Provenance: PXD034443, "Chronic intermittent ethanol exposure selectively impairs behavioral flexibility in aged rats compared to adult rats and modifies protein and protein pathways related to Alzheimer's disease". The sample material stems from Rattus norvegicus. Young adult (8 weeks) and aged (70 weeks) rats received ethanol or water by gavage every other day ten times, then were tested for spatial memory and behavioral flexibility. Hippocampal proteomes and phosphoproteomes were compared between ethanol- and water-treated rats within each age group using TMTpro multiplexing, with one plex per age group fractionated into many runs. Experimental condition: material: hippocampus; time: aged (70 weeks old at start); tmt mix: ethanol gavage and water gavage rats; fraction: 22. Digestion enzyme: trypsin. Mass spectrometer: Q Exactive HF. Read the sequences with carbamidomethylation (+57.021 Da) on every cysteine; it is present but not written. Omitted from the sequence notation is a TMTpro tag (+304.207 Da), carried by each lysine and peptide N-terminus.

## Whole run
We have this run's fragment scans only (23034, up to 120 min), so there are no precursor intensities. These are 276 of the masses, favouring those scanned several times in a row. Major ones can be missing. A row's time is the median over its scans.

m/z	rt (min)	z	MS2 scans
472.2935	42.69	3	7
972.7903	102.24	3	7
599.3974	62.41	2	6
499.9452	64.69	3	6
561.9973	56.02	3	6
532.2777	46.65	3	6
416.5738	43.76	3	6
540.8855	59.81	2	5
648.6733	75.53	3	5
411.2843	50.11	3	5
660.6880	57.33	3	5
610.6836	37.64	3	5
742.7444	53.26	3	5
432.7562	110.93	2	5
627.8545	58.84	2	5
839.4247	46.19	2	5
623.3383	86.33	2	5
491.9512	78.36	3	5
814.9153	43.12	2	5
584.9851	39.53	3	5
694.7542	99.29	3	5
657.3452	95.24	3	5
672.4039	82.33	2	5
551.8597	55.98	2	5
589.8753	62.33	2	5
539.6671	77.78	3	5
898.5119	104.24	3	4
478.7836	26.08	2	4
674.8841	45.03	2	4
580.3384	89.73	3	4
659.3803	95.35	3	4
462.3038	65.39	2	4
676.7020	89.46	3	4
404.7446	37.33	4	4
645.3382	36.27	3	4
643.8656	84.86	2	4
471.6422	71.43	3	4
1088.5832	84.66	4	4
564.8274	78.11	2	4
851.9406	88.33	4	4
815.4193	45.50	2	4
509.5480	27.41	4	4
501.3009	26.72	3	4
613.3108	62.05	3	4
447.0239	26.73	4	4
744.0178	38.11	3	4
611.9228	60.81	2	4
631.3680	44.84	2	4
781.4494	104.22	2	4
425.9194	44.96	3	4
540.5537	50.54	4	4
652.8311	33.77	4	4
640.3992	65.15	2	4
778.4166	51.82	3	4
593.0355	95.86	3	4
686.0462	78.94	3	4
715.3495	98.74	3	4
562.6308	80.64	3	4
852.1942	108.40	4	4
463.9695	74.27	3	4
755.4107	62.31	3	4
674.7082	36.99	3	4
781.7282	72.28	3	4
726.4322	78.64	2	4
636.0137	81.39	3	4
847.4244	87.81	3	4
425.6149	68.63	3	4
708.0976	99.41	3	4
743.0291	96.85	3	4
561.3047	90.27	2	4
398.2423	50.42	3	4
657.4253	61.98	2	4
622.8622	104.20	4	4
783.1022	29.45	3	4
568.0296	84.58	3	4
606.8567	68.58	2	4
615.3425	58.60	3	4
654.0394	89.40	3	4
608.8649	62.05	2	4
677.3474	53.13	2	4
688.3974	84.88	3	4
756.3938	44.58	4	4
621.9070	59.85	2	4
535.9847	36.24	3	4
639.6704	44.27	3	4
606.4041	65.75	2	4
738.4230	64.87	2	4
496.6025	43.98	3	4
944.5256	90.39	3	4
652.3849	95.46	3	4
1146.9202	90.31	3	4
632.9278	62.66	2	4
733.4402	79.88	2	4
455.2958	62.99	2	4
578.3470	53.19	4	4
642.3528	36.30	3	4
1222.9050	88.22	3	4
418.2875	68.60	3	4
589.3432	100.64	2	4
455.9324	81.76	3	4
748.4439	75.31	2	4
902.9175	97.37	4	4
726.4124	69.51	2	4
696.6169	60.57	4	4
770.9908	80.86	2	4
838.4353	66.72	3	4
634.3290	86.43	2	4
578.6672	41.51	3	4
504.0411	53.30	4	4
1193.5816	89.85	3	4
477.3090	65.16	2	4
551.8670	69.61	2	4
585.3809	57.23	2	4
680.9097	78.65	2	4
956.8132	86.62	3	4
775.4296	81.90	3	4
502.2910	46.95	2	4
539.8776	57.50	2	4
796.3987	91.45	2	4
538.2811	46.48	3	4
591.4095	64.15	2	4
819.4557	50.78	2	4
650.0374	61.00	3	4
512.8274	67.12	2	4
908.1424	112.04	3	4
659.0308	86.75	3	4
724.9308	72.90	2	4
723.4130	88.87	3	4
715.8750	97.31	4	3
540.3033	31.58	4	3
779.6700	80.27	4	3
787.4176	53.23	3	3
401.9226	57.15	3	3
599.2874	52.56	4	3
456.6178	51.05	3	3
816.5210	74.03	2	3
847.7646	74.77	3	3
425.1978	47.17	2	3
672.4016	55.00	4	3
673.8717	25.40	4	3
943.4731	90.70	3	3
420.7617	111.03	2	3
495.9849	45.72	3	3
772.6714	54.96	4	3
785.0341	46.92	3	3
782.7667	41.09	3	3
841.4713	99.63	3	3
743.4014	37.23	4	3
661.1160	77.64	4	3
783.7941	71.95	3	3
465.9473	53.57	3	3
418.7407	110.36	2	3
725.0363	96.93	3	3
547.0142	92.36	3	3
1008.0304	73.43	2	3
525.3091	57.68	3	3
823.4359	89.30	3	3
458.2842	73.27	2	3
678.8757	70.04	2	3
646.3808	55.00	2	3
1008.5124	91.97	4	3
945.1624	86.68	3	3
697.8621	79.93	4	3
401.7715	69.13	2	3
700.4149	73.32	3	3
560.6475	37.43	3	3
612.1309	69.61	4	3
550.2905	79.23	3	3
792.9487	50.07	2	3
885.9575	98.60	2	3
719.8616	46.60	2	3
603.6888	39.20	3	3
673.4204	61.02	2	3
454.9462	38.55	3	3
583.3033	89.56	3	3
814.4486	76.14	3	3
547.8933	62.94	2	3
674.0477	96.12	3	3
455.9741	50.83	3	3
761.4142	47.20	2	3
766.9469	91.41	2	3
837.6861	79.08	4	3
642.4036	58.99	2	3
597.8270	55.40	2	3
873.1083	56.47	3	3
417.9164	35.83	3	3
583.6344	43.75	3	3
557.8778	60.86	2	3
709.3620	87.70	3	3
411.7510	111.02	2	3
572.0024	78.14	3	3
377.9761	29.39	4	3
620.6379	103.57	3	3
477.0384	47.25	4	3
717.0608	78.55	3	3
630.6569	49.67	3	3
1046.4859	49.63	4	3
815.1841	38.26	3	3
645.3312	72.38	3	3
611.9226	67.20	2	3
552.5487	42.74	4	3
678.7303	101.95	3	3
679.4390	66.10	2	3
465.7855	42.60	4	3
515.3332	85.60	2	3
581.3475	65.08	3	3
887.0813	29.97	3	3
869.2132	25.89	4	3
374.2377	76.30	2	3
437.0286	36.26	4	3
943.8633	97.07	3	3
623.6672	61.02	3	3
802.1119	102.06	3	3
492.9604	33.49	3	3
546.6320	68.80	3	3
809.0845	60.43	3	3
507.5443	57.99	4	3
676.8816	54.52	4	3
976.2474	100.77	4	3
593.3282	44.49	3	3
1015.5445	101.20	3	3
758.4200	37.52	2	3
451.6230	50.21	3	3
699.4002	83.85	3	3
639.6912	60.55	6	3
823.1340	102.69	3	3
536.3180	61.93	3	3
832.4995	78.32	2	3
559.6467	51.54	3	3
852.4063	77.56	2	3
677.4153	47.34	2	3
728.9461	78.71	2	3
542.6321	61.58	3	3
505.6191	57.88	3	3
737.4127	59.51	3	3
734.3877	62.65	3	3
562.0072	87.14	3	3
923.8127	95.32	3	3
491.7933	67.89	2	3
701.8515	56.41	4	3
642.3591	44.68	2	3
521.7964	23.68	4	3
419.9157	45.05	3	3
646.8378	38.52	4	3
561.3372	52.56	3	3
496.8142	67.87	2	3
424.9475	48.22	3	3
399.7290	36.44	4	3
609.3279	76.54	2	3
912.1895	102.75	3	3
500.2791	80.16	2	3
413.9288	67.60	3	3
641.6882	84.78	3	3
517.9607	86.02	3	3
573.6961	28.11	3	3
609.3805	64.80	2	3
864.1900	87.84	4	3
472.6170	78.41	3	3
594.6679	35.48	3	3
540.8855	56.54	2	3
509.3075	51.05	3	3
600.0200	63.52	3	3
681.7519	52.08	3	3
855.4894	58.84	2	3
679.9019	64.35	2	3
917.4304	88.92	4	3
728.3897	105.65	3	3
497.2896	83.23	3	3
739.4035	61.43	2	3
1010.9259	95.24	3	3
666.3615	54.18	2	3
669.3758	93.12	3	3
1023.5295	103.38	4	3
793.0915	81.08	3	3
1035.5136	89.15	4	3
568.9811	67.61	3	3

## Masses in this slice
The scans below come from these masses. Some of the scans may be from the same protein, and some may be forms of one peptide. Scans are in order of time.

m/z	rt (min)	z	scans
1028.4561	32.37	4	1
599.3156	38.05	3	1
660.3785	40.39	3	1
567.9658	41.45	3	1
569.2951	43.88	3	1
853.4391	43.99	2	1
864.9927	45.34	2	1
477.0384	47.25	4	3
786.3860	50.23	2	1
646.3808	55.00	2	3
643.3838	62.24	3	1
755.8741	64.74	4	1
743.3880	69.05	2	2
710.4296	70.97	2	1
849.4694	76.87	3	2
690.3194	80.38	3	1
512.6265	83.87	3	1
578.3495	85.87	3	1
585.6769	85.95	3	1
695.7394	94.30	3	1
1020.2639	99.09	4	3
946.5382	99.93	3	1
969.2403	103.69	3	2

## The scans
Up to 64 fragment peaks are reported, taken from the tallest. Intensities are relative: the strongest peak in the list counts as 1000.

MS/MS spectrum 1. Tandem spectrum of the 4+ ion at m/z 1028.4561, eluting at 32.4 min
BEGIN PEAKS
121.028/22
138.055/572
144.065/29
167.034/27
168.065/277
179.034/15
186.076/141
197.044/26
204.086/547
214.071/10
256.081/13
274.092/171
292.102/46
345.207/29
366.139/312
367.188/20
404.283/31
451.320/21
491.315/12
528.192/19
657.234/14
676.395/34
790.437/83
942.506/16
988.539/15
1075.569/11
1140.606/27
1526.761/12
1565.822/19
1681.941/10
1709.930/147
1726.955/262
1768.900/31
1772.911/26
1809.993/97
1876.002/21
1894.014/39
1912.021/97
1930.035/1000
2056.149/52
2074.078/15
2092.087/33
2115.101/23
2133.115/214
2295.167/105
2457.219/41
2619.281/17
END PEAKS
Proposed sequence: VSGQNPTSSNK carrying about 2384 Da of N-glycan of unsettled composition
How sure: very likely, 90%
From: Thy-1 membrane glycoprotein (Thy1, P01830)
What each peak is:
138.055,HexNAc fragment oxonium
144.065,HexNAc fragment oxonium
168.065,HexNAc-2H2O oxonium
186.076,HexNAc-H2O oxonium
204.086,HexNAc oxonium
274.092,NeuAc-H2O oxonium
292.102,NeuAc oxonium
366.139,HexHexNAc oxonium
404.283,b1
451.320,y1
491.315,b2
528.192,Hex2HexNAc oxonium
657.234,HexHexNAcNeuAc oxonium
676.395,b4
790.437,b5
988.539,b7
1075.569,b8
1726.955,Y0
1930.035,Y1
2133.115,Y2
2295.167,Y3
2457.219,Y4
2619.281,Y5

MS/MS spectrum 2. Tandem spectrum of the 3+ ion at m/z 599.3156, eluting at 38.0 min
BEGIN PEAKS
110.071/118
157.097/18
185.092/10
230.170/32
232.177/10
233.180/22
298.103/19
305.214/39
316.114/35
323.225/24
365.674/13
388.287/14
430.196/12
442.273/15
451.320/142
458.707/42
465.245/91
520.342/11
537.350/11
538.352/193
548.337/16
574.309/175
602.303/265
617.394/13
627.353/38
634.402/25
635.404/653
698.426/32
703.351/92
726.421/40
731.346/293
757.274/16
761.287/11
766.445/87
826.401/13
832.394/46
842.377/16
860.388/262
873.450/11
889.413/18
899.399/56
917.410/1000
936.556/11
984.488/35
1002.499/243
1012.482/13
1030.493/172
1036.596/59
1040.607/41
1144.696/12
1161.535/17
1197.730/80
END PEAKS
Proposed sequence: CHEEGLMPSK
How sure: near certain, 99%
From: Laminin subunit beta-2 (Lamb2, P15800)
What each peak is:
110.071,imm(H)
157.097,int PS-CO
185.092,int PS
298.103,int EEG-H2O
305.214,cleaved tag
316.114,int EEG
451.320,y1
465.245,b1
520.342,y2-H2O
538.352,y2
574.309,a2
602.303,b2
617.394,y3-H2O
635.404,y3
703.351,a3
731.346,b3
766.445,y4
832.394,a4
842.377,b4-H2O
860.388,b4
889.413,a5
899.399,b5-H2O
917.410,b5
936.556,y6
1002.499,a6
1012.482,b6-H2O
1030.493,b6
1161.535,b7

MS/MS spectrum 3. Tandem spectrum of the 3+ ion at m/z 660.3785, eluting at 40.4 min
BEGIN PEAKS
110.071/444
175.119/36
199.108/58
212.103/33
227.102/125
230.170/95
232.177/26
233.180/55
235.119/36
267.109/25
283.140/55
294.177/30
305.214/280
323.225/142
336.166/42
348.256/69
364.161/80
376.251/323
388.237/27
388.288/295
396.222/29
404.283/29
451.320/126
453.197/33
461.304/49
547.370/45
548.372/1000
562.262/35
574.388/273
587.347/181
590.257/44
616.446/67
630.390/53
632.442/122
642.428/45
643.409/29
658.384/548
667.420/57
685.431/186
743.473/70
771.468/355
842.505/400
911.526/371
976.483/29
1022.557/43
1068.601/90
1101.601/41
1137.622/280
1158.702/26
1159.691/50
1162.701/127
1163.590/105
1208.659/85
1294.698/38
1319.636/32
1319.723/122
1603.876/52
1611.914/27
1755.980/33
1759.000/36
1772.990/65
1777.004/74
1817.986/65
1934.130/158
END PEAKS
Proposed sequence: APNALAPEPEHPK
How sure: near certain, 99%
From: Adenylate kinase 2, mitochondrial (Ak2, A6ISG8)
What each peak is:
110.071,imm(H)
199.108,int PE-CO
212.103,int PN
227.102,int PE
235.119,int HP
267.109,int EH
283.140,int PNA
305.214,cleaved tag
348.256,a1
364.161,int PEH
376.251,b1
396.222,int PNAL
451.320,y1
453.197,int PEPE
548.372,y2
587.347,b3
590.257,int PEPEH
630.390,a4
658.384,b4
667.420,y3-H2O
685.431,y3
743.473,a5
771.468,b5
842.505,b6
911.526,y5
1022.557,y6-H2O
1068.601,b8
1137.622,y7
1208.659,y8
1294.698,b10
1603.876,y12

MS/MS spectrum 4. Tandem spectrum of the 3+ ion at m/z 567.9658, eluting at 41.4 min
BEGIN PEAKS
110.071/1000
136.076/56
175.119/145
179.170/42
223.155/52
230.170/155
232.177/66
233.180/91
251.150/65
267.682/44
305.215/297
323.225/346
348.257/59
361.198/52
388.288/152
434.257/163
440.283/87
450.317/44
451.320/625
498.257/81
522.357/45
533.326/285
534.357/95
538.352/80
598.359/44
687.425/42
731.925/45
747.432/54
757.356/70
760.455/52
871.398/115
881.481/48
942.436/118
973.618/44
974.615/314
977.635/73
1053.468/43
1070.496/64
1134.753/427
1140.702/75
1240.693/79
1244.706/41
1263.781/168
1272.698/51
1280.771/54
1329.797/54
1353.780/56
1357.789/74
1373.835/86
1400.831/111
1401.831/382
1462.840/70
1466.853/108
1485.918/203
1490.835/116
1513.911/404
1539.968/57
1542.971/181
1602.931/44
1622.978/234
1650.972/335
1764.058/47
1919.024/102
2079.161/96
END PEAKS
Proposed sequence: EVVQANCVHWR
How sure: near certain, 99%
From: EEIG family member 2 (Eeig2, A0A0G2JVH9)
What each peak is:
110.071,imm(H)
175.119,y1
305.215,cleaved tag
361.198,y2
434.257,b1
498.257,y3
533.326,b2
757.356,y5
760.455,b4
871.398,y6
942.436,y7
1053.468,y8-NH3
1070.496,y8

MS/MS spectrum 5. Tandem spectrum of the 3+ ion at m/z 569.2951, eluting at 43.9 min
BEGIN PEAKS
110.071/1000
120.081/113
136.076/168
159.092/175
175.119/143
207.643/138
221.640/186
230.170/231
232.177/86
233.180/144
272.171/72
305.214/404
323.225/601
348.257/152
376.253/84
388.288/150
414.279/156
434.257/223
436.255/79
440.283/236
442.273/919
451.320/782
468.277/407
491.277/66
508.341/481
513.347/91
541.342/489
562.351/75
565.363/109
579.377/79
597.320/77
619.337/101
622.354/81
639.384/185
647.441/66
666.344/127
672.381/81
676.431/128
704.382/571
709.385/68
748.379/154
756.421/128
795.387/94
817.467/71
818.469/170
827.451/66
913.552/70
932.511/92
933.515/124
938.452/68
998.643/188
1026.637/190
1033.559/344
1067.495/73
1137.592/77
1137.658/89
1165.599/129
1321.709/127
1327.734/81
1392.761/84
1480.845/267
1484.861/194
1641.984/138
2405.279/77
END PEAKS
Proposed sequence: YPGSGDGEMGK
How sure: near certain, 99%
From: GDP-mannose 4,6 dehydratase (Gmds, F7FFK9)
What each peak is:
136.076,imm(Y)
305.214,cleaved tag
440.283,a1
451.320,y1
468.277,b1
508.341,y2
622.354,b3
639.384,y3
709.385,b4
938.452,b7
1067.495,b8

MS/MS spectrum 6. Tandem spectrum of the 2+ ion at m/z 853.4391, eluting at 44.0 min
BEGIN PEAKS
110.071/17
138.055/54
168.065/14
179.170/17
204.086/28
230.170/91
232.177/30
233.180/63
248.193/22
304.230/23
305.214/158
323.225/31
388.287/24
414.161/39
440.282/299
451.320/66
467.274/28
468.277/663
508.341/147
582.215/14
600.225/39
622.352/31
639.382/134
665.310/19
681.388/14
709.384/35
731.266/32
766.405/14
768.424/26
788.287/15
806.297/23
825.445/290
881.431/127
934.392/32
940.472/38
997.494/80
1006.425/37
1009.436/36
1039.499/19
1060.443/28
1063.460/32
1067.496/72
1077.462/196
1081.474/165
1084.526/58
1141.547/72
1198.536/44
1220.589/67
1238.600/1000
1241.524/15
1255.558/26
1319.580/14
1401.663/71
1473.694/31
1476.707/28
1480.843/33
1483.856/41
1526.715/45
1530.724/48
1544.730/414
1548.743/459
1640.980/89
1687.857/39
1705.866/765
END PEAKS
Same neutral mass as scan 5, at another charge and at about the same time. The peaks in common include that scan's b1, b3, b4, b8, y1, y2 and y3.
Proposed sequence: YPGSGDGEMGK
How sure: near certain, 99%
From: GDP-mannose 4,6 dehydratase (Gmds, F7FFK9)
What each peak is:
305.214,cleaved tag
414.161,int PGSGD
440.282,a1
451.320,y1
468.277,b1
508.341,y2
622.352,b3
639.382,y3
681.388,a4
709.384,b4
766.405,b5
768.424,y4
825.445,y5
881.431,b6
940.472,y6
997.494,y7
1039.499,a8
1067.496,b8
1084.526,y8
1141.547,y9
1198.536,b9
1220.589,y10-H2O
1238.600,y10
1255.558,b10
1705.866,precursor

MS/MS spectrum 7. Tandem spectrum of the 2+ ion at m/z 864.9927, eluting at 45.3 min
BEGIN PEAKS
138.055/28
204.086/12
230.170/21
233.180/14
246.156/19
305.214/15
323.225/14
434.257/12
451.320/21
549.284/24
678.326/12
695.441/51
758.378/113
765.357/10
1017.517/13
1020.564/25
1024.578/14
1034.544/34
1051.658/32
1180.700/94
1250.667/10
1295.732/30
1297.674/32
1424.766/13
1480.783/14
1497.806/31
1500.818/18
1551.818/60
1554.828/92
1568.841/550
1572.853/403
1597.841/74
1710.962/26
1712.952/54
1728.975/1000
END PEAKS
Proposed sequence: EDESIRPFK
How sure: very likely, 90%
From: Epoxide hydrolase 1 (Ephx1, P07687)
What each peak is:
305.214,cleaved tag
434.257,b1
451.320,y1
549.284,b2
678.326,b3
695.441,y3
765.357,b4
1017.517,b6-NH3
1034.544,b6
1051.658,y6
1180.700,y7
1295.732,y8
1728.975,precursor

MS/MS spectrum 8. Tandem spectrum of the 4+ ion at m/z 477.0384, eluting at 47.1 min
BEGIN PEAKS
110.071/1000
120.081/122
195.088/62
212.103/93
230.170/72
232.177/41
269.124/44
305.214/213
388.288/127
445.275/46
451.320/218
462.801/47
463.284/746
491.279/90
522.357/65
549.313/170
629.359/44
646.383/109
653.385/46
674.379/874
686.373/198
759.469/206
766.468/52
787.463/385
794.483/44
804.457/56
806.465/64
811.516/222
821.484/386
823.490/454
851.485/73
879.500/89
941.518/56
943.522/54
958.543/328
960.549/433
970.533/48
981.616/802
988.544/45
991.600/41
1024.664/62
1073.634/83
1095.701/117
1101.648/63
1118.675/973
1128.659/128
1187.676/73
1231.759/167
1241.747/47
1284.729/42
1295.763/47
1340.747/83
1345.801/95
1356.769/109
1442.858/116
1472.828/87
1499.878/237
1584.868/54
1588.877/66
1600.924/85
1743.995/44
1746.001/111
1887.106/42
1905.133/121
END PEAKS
Proposed sequence: TGPNLHGLFGRK
How sure: near certain, 99%
From: Cytochrome c, somatic (Cycs, P62898)
What each peak is:
110.071,imm(H)
120.081,imm(F)
195.088,int HG
212.103,int PN
269.124,int GPN
305.214,cleaved tag
445.275,b2-H2O
451.320,y1
462.801,y5^2+
463.284,b2
491.279,b7^2+
646.383,a4
674.379,b4
759.469,a5
787.463,b5
794.483,y4-NH3
811.516,y4
981.616,y6
1101.648,y7-NH3
1118.675,y7
1231.759,y8
1345.801,y9
1442.858,y10
1499.878,y11
1905.133,precursor

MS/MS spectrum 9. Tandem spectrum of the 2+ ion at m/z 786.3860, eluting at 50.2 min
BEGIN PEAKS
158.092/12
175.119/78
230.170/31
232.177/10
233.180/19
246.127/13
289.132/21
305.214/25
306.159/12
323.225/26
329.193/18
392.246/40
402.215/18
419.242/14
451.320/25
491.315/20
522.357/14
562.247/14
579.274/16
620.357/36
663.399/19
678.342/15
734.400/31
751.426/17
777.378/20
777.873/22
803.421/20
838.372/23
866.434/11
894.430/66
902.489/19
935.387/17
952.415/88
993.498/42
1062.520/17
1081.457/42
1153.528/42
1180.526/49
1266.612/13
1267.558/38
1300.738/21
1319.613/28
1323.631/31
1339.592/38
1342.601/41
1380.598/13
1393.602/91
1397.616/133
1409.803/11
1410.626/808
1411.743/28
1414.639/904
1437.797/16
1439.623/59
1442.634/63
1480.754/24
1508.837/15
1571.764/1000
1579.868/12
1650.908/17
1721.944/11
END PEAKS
Proposed sequence: SVENCVCIMR
How sure: near certain, 99%
From: Splicing regulator ARVCF (Arvcf, B4F7F3)
What each peak is:
158.092,y1-NH3
175.119,y1
289.132,y2-NH3
305.214,cleaved tag
306.159,y2
392.246,b1
402.215,y3-NH3
419.242,y3
491.315,b2
562.247,y4-NH3
579.274,y4
620.357,b3
678.342,y5
734.400,b4
777.378,precursor-H2O^2+
777.873,precursor-NH3^2+
838.372,y6
866.434,a5
894.430,b5
935.387,y7-NH3
952.415,y7
993.498,b6
1081.457,y8
1153.528,b7
1180.526,y9
1266.612,b8
1571.764,precursor

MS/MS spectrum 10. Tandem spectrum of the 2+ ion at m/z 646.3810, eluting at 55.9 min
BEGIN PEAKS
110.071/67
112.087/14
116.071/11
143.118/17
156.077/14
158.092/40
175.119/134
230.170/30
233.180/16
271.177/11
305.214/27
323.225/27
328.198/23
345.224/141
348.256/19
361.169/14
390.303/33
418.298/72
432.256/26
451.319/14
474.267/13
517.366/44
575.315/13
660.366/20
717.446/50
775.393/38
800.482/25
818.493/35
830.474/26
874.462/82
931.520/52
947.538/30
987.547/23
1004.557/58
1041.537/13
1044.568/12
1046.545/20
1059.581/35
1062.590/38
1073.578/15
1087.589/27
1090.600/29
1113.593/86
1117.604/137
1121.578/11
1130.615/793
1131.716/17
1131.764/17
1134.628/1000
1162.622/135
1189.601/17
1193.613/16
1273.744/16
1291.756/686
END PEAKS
Proposed sequence: LVEATEGLR
How sure: near certain, 99%
From: Laminin subunit beta-2 (Lamb2, P15800)
What each peak is:
112.087,imm(R-NH3)
158.092,y1-NH3
175.119,y1
271.177,y2-NH3
305.214,cleaved tag
328.198,y3-NH3
345.224,y3
390.303,a1
418.298,b1
474.267,y4
517.366,b2
575.315,y5
717.446,b4
775.393,y7
800.482,b5-H2O
818.493,b5
874.462,y8
947.538,b6
1004.557,b7
1291.756,precursor

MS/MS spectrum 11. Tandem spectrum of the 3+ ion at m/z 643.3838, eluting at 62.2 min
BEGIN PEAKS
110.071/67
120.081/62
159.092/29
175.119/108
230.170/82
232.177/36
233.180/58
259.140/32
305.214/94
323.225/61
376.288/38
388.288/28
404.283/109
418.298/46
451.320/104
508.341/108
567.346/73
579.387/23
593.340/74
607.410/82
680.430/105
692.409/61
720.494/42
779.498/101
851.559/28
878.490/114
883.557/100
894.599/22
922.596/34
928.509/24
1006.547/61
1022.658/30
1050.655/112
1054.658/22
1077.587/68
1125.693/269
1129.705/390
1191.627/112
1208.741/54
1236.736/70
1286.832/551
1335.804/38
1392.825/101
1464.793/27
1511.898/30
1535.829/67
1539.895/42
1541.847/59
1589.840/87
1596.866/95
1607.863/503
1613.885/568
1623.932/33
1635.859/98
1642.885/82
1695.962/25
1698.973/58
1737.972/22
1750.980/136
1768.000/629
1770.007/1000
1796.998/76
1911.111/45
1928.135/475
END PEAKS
Proposed sequence: KNAQWVGFITR
How sure: very likely, 90%
From: Acid ceramidase (Asah1, Q6P7S1)
What each peak is:
120.081,imm(F)
159.092,imm(W)
175.119,y1
259.140,y2-NH3
305.214,cleaved tag
593.340,y5
692.409,y6
851.559,b2
878.490,y7
894.599,a3
922.596,b3
1006.547,y8
1022.658,a4
1050.655,b4
1077.587,y9
1191.627,y10
1208.741,a5
1236.736,b5
1335.804,b6
1392.825,b7
1511.898,a8
1539.895,b8
1928.135,precursor

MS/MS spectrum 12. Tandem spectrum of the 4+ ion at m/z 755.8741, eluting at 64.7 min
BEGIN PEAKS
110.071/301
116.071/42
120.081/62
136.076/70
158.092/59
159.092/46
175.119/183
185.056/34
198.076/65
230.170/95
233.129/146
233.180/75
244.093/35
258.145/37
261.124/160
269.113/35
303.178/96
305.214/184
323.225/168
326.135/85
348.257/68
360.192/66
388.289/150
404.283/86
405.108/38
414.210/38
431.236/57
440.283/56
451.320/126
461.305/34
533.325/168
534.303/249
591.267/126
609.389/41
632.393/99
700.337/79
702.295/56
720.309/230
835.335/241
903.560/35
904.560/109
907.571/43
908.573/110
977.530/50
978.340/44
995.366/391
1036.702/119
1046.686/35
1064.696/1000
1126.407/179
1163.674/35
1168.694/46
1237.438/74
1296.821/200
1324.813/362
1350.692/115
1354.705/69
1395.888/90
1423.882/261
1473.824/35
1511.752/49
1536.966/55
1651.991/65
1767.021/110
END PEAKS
Proposed sequence: VEVKPYVLDDQMCDECQGAR
How sure: near certain, 99%
From: Cytoplasmic polyadenylation element binding protein 2 (Cpeb2, A0ABK0LST5)
What each peak is:
136.076,imm(Y)
158.092,y1-NH3
175.119,y1
233.129,int PY-CO
244.093,int DQ
261.124,int PY
303.178,y3
305.214,cleaved tag
360.192,int PYV
404.283,b1
405.108,int CDE
414.210,y4-NH3
431.236,y4
533.325,b2
591.267,y5
632.393,b3
702.295,y6-H2O
720.309,y6
835.335,y7
978.340,y8-NH3
995.366,y8
1036.702,a4
1046.686,b4-H2O
1064.696,b4
1126.407,y9
1237.438,y10-NH3
1296.821,a6
1324.813,b6
1395.888,a7
1423.882,b7
1536.966,b8
1651.991,b9
1767.021,b10

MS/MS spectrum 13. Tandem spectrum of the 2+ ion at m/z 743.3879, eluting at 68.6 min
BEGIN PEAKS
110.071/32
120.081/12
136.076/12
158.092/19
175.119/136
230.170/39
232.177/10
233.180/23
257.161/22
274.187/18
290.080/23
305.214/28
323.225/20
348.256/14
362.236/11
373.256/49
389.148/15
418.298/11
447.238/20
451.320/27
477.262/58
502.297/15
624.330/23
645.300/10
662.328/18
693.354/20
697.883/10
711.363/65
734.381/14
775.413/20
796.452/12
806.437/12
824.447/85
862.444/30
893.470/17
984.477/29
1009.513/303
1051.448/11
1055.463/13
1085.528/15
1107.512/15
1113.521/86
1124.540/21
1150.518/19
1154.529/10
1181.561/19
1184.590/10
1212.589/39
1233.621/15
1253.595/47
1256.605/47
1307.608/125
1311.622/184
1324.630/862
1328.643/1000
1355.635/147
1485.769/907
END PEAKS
Proposed sequence: GDFSLCEVVR
How sure: near certain, 99%
From: Threonine synthase-like 2 (Thnsl2, Q5M7T9)
What each peak is:
120.081,imm(F)
158.092,y1-NH3
175.119,y1
257.161,y2-NH3
274.187,y2
305.214,cleaved tag
362.236,b1
373.256,y3
389.148,int CEV
477.262,b2
502.297,y4
624.330,b3
645.300,y5-NH3
662.328,y5
693.354,b4-H2O
711.363,b4
734.381,precursor-H2O^2+
775.413,y6
796.452,a5
806.437,b5-H2O
824.447,b5
862.444,y7
984.477,b6
1009.513,y8
1085.528,a7
1107.512,y9-NH3
1113.521,b7
1124.540,y9
1184.590,a8
1212.589,b8
1485.769,precursor

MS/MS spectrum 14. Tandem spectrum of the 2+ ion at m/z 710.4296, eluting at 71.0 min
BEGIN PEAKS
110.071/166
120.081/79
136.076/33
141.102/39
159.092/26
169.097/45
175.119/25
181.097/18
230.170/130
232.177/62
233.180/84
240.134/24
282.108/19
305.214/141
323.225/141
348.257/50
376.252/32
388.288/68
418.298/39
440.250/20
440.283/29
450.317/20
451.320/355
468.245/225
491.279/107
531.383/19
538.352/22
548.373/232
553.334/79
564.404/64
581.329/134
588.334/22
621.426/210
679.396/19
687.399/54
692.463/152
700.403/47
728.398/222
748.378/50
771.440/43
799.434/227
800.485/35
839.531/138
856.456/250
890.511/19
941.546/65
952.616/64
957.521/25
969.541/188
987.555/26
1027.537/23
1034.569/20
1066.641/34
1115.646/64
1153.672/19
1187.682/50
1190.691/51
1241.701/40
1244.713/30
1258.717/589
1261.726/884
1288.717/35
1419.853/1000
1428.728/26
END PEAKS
Proposed sequence: M[Dioxidation]IFAGIK
How sure: very likely, 90%
From: Cytochrome c, somatic (Cycs, P62898) (or a close relative)
What each peak is:
120.081,imm(F)
305.214,cleaved tag
440.250,a1
451.320,y1
468.245,b1
553.334,a2
564.404,y2
581.329,b2
621.426,y3
692.463,y4
700.403,a3
728.398,b3
771.440,a4
799.434,b4
839.531,y5
856.456,b5
941.546,a6
952.616,y6
969.541,b6
1419.853,precursor

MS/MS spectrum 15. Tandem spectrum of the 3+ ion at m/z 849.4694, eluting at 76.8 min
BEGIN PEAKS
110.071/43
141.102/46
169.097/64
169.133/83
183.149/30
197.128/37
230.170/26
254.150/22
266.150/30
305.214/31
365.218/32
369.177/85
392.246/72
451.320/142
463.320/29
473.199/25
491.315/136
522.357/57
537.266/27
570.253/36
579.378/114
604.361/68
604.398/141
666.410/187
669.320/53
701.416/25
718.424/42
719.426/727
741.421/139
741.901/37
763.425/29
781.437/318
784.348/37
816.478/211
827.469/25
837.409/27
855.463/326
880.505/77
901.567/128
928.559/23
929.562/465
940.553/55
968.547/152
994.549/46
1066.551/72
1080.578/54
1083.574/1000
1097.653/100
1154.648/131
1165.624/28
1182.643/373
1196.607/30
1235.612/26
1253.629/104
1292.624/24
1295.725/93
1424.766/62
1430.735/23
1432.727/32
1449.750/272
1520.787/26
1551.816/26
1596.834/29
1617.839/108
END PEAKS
Proposed sequence: SVIDPIPAPVGDSNVDSGAK
How sure: near certain, 99%
From: Serine/threonine-protein kinase PAK 2 (Pak2, Q64303)
What each peak is:
141.102,int PA-CO
169.097,int PA
169.133,int PV-CO
197.128,int PV
254.150,int PVG
266.150,int PAP
305.214,cleaved tag
365.218,int PAPV
369.177,int PVGD
392.246,b1
451.320,y1
463.320,a2
491.315,b2
522.357,y2
537.266,int PAPVGD
570.253,int PVGDSN
579.378,y3
604.398,b3
666.410,y4
701.416,b4-H2O
719.426,b4
763.425,y5-H2O
781.437,y5
816.478,b5
880.505,y6
901.567,a6
929.562,b6
994.549,y7
1097.653,b8
1196.607,y9
1235.612,y10-H2O
1253.629,y10
1432.727,y12-NH3
1449.750,y12
1520.787,y13
1617.839,y14

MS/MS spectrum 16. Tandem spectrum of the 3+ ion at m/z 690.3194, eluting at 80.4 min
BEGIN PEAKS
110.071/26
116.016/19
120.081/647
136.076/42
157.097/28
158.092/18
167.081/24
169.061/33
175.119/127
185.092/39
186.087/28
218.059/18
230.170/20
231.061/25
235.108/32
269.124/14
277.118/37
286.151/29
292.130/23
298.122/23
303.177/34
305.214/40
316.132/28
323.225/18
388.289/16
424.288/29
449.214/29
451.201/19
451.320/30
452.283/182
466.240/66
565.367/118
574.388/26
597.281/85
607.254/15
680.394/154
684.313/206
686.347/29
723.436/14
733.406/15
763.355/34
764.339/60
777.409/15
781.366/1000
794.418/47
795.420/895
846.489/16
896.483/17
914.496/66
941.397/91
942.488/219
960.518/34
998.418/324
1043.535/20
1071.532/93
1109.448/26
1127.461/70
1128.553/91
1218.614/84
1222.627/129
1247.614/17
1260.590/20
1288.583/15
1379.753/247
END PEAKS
Proposed sequence: FLDDFEGCPSMYQR
How sure: near certain, 99%
From: Gamma-glutamylaminecyclotransferase (Ggact, Q4KM86)
What each peak is:
120.081,imm(F)
136.076,imm(Y)
157.097,int PS-CO
158.092,y1-NH3
167.081,int PS-H2O
175.119,y1
185.092,int PS
218.059,int GC
231.061,int DD
277.118,int FE
286.151,y2-NH3
292.130,int YQ
298.122,int PSM-H2O
303.177,y2
305.214,cleaved tag
316.132,int PSM
424.288,a1
449.214,y3-NH3
452.283,b1
466.240,y3
565.367,b2
597.281,y4
607.254,int PSMYQ
680.394,b3
684.313,y5
763.355,y6-H2O
764.339,y6-NH3
777.409,b4-H2O
781.366,y6
795.420,b4
914.496,a5
941.397,y7
942.488,b5
998.418,y8
1043.535,a6
1071.532,b6
1109.448,y9-H2O
1127.461,y9
1128.553,b7
1260.590,a8
1288.583,b8

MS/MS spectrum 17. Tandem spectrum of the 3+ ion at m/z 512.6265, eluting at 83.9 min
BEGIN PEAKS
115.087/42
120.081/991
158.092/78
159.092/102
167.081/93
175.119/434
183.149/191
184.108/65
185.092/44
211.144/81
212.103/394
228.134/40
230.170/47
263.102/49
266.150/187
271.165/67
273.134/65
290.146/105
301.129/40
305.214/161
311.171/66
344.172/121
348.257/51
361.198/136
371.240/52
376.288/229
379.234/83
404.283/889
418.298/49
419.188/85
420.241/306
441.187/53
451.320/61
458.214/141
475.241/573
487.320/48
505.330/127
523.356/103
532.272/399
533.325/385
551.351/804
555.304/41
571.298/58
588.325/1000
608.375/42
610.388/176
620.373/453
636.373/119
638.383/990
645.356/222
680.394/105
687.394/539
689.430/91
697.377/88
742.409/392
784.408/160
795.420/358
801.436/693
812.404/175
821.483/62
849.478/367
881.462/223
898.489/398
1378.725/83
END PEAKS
Proposed sequence: VFSPNVLNWR
How sure: near certain, 99%
From: C-reactive protein (Crp, P48199)
What each peak is:
120.081,imm(F)
158.092,y1-NH3
159.092,imm(W)
167.081,int SP-H2O
175.119,y1
184.108,int PN-CO
185.092,int SP
212.103,int PN
228.134,int LN
273.134,int NW-CO
301.129,int NW
305.214,cleaved tag
311.171,int PNV
344.172,y2-NH3
361.198,y2
376.288,a1
404.283,b1
458.214,y3-NH3
475.241,y3
523.356,a2
551.351,b2
571.298,y4-NH3
588.325,y4
610.388,a3
620.373,b3-H2O
638.383,b3
687.394,y5
784.408,y6-NH3
801.436,y6
821.483,a5
849.478,b5
881.462,y7-NH3
898.489,y7

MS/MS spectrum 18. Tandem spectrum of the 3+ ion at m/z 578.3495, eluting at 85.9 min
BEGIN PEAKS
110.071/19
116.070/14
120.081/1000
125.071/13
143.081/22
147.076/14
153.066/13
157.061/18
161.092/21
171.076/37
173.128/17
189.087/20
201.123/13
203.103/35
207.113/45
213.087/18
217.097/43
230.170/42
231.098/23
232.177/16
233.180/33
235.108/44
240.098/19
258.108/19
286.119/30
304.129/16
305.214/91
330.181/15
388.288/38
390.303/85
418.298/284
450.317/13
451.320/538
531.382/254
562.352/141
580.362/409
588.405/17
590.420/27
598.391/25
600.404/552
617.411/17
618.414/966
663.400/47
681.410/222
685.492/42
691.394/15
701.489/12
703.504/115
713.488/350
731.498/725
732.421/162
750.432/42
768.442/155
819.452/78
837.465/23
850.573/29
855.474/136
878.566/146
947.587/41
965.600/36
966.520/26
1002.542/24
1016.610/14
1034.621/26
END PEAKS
Proposed sequence: IISIFSSTEK
How sure: near certain, 99%
From: Serine/threonine-protein kinase PAK 2 (Pak2, Q64303)
What each peak is:
120.081,imm(F)
161.092,int ST-CO
171.076,int ST-H2O
173.128,int IS-CO
189.087,int ST
201.123,int IS
203.103,int TE-CO
207.113,int FS-CO
213.087,int TE-H2O
217.097,int FS-H2O
231.098,int TE
235.108,int FS
305.214,cleaved tag
390.303,a1
418.298,b1
451.320,y1
531.382,b2
562.352,y2-H2O
580.362,y2
590.420,a3
600.404,b3-H2O
618.414,b3
663.400,y3-H2O
681.410,y3
703.504,a4
713.488,b4-H2O
731.498,b4
750.432,y4-H2O
768.442,y4
837.465,y5-H2O
850.573,a5
855.474,y5
878.566,b5
947.587,b6-H2O
965.600,b6
1002.542,y6
1034.621,b7-H2O

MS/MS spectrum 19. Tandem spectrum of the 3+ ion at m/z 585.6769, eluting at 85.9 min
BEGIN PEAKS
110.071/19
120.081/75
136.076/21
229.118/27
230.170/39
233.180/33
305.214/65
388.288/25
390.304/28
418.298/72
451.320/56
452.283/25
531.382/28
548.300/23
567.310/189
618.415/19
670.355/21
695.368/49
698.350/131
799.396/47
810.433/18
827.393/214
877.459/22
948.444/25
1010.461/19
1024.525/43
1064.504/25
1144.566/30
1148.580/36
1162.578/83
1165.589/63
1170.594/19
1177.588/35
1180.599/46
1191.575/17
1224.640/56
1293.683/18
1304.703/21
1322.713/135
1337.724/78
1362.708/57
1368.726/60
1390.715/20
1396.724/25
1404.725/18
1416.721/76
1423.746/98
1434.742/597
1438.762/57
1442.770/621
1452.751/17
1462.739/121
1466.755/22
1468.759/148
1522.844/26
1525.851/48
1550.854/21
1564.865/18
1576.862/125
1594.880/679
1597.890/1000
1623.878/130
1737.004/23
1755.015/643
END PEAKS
Proposed sequence: IISIFSSTEK, carrying a sodium ion in place of a proton (+21.982 Da) at an undetermined site
How sure: toss-up, 40%
From: Serine/threonine-protein kinase PAK 2 (Pak2, Q64303), if the peptide is right
What each peak is:
120.081,imm(F)
305.214,cleaved tag
390.304,a1
418.298,b1
451.320,y1
531.382,b2
618.415,b3
877.459,y5
1024.525,y6
1224.640,y8
1304.703,b9
1337.724,y9
1755.015,precursor

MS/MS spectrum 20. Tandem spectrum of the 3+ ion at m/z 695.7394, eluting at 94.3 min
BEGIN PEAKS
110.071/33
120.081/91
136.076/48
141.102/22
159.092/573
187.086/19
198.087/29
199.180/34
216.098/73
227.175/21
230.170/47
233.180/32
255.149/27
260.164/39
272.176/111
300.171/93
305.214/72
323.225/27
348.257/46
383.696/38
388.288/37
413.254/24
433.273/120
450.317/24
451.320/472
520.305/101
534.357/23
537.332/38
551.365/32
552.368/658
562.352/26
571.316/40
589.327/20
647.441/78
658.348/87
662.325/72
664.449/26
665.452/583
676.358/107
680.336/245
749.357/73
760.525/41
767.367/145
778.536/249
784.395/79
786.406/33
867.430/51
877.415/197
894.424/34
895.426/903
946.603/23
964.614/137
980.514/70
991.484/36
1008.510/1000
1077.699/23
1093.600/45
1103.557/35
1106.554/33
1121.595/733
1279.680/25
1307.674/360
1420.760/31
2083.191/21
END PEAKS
Proposed sequence: QSCSQLLWLLTK
How sure: near certain, 99%
From: Family with sequence similarity 151, member B (Fam151b, A0ABZ3NNM5)
What each peak is:
159.092,imm(W)
198.087,int SQ-H2O
199.180,int LL-CO
216.098,int SQ
227.175,int LL
272.176,int LW-CO
300.171,int LW
305.214,cleaved tag
413.254,int LLW
433.273,b1
451.320,y1
520.305,b2
534.357,y2-H2O
552.368,y2
647.441,y3-H2O
662.325,b3-H2O
665.452,y3
680.336,b3
749.357,b4-H2O
760.525,y4-H2O
767.367,b4
778.536,y4
867.430,a5
877.415,b5-H2O
895.426,b5
946.603,y5-H2O
964.614,y5
980.514,a6
991.484,b6-NH3
1008.510,b6
1077.699,y6
1093.600,a7
1121.595,b7
1279.680,a8
1307.674,b8
1420.760,b9

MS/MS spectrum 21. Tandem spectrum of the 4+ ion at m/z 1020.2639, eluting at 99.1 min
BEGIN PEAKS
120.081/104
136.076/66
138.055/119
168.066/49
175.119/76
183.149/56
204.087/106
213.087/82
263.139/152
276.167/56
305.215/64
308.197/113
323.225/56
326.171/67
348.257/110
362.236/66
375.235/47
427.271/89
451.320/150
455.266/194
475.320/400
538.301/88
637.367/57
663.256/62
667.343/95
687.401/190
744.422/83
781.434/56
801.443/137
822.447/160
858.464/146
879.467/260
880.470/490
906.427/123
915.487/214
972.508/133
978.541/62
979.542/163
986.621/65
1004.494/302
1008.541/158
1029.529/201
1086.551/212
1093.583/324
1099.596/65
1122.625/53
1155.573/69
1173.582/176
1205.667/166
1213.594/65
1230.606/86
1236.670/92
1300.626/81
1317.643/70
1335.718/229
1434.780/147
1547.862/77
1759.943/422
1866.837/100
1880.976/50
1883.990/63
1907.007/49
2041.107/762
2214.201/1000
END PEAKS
Proposed sequence: GLPN[Deamidated]GGGGGGGSGSSSSSAEPPLFPDIVELNVGGQVYVTR
How sure: very likely, 95%
From: Potassium channel tetramerization domain containing 12 (Kctd12, A0A8I5Y7I2)
What each peak is:
120.081,imm(F)
136.076,imm(Y)
175.119,y1
276.167,y2
305.215,cleaved tag
308.197,int PPL
326.171,int LPN[Deamidated]
362.236,b1
375.235,y3
455.266,int PPLF
475.320,b2
538.301,y4
637.367,y5
667.343,int PPLFPD
687.401,b4
744.422,b5
801.443,b6
822.447,y7
858.464,b7
879.467,y8
915.487,b8
972.508,b9
978.541,y9
1029.529,b10
1086.551,b11
1155.573,b12-H2O
1173.582,b12
1205.667,y11
1230.606,b13
1317.643,b14

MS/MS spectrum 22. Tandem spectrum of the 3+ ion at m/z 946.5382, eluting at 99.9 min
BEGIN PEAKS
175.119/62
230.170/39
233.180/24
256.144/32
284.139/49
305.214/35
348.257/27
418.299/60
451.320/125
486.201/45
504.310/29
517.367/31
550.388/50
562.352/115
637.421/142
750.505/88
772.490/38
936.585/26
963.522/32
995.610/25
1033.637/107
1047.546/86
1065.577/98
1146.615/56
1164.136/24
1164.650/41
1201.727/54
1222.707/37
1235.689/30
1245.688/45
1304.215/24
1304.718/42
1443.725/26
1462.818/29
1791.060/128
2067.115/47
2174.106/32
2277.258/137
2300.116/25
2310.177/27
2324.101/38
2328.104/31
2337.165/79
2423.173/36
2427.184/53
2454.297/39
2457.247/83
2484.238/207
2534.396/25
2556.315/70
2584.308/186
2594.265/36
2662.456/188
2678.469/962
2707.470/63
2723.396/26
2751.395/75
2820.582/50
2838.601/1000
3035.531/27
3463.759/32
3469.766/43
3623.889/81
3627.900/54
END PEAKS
Proposed sequence: SGLPLCDVVINLAGENILNPLRR
How sure: very likely, 90%
From: Short chain dehydrogenase/reductase family 39U, member 1 (Sdr39u1, A0A8I6AMY4)
What each peak is:
175.119,y1
305.214,cleaved tag
562.352,b3
772.490,b5
995.610,y8
1047.546,b7
1146.615,b8
1164.650,y10-NH3
1235.689,y11-NH3
1245.688,b9
1462.818,y13-NH3
1791.060,y16

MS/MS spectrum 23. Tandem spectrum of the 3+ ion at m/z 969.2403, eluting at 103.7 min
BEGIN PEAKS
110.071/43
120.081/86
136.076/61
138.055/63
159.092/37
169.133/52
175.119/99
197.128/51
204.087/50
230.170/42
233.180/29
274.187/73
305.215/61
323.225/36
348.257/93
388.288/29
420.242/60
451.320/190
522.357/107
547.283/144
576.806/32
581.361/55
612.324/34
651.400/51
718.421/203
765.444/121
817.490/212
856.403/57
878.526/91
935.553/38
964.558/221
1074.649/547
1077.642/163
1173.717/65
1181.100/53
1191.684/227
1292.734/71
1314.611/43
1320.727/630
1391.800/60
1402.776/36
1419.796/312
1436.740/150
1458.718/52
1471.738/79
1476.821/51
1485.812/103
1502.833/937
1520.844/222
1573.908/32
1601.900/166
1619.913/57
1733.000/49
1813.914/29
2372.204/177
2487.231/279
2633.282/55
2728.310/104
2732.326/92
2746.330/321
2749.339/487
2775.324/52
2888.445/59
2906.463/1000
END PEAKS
Proposed sequence: YLHVFLNEVTVLVPVLNEAK
How sure: near certain, 99%
From: Tectonin beta-propeller repeat-containing protein 1 (Tecpr1, Q3ZBA0)
What each peak is:
110.071,imm(H)
120.081,imm(F)
136.076,imm(Y)
169.133,int VP-CO
197.128,int VP
305.215,cleaved tag
451.320,y1
522.357,y2
581.361,b2
651.400,y3
718.421,b3
765.444,y4
817.490,b4
878.526,y5
964.558,b5
1074.649,y7
1077.642,b6
1173.717,y8
1191.684,b7
1292.734,a8
1320.727,b8
1391.800,a9
1402.776,b9-NH3
1419.796,b9
1502.833,b10-H2O
1520.844,b10
1601.900,b11-H2O
1619.913,b11
1733.000,b12

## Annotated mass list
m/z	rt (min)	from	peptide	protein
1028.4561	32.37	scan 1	VSGQNPTSSNK carrying about 2384 Da of N-glycan of unsettled composition	Thy1
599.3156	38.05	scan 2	CHEEGLMPSK	Lamb2
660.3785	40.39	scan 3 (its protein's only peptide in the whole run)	APNALAPEPEHPK	Ak2 (rests on one peptide)
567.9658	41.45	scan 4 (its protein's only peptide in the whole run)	EVVQANCVHWR	Eeig2 (rests on one peptide)
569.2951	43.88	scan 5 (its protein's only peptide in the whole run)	YPGSGDGEMGK	Gmds (rests on one peptide)
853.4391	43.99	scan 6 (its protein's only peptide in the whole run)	YPGSGDGEMGK	Gmds (rests on one peptide)
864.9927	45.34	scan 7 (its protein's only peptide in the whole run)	EDESIRPFK	Ephx1 (rests on one peptide)
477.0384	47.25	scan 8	TGPNLHGLFGRK	Cycs
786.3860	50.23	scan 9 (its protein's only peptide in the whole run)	SVENCVCIMR	Arvcf (rests on one peptide)
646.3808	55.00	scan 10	LVEATEGLR	Lamb2
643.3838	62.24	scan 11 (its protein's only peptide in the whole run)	KNAQWVGFITR	Asah1 (rests on one peptide)
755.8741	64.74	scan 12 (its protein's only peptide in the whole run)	VEVKPYVLDDQMCDECQGAR	Cpeb2 (rests on one peptide)
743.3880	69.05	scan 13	GDFSLCEVVR	Thnsl2
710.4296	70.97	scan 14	M[Dioxidation]IFAGIK	Cycs (or a close relative)
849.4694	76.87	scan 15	SVIDPIPAPVGDSNVDSGAK	Pak2
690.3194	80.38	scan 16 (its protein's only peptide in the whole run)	FLDDFEGCPSMYQR	Ggact (rests on one peptide)
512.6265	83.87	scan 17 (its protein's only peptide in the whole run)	VFSPNVLNWR	Crp (rests on one peptide)
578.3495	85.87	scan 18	IISIFSSTEK	Pak2
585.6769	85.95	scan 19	IISIFSSTEK, carrying a sodium ion in place of a proton (+21.982 Da) at an undetermined site (only a guess)	Pak2, if the peptide is right
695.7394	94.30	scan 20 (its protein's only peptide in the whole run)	QSCSQLLWLLTK	Fam151b (rests on one peptide)
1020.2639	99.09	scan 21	GLPN[Deamidated]GGGGGGGSGSSSSSAEPPLFPDIVELNVGGQVYVTR	Kctd12
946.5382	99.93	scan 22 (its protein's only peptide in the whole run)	SGLPLCDVVINLAGENILNPLRR	Sdr39u1 (rests on one peptide)
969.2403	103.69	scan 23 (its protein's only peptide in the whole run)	YLHVFLNEVTVLVPVLNEAK	Tecpr1 (rests on one peptide)

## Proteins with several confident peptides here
- Scans 2 and 10: 2 peptides of Laminin subunit beta-2 (Lamb2, P15800). These scans cover residues 752-761 and 1261-1269 of its 1801 residues.
- Scans 8 and 14: 2 peptides of Cytochrome c, somatic (Cycs, P62898). These scans cover residues 29-40 and 81-87 of its 105 residues. 1 of the peptides could also come from a close relative.
- Scans 15 and 18: 2 peptides of Serine/threonine-protein kinase PAK 2 (Pak2, Q64303). These scans cover residues 53-62 and 197-216 of its 524 residues. Scan 19 may belong here too.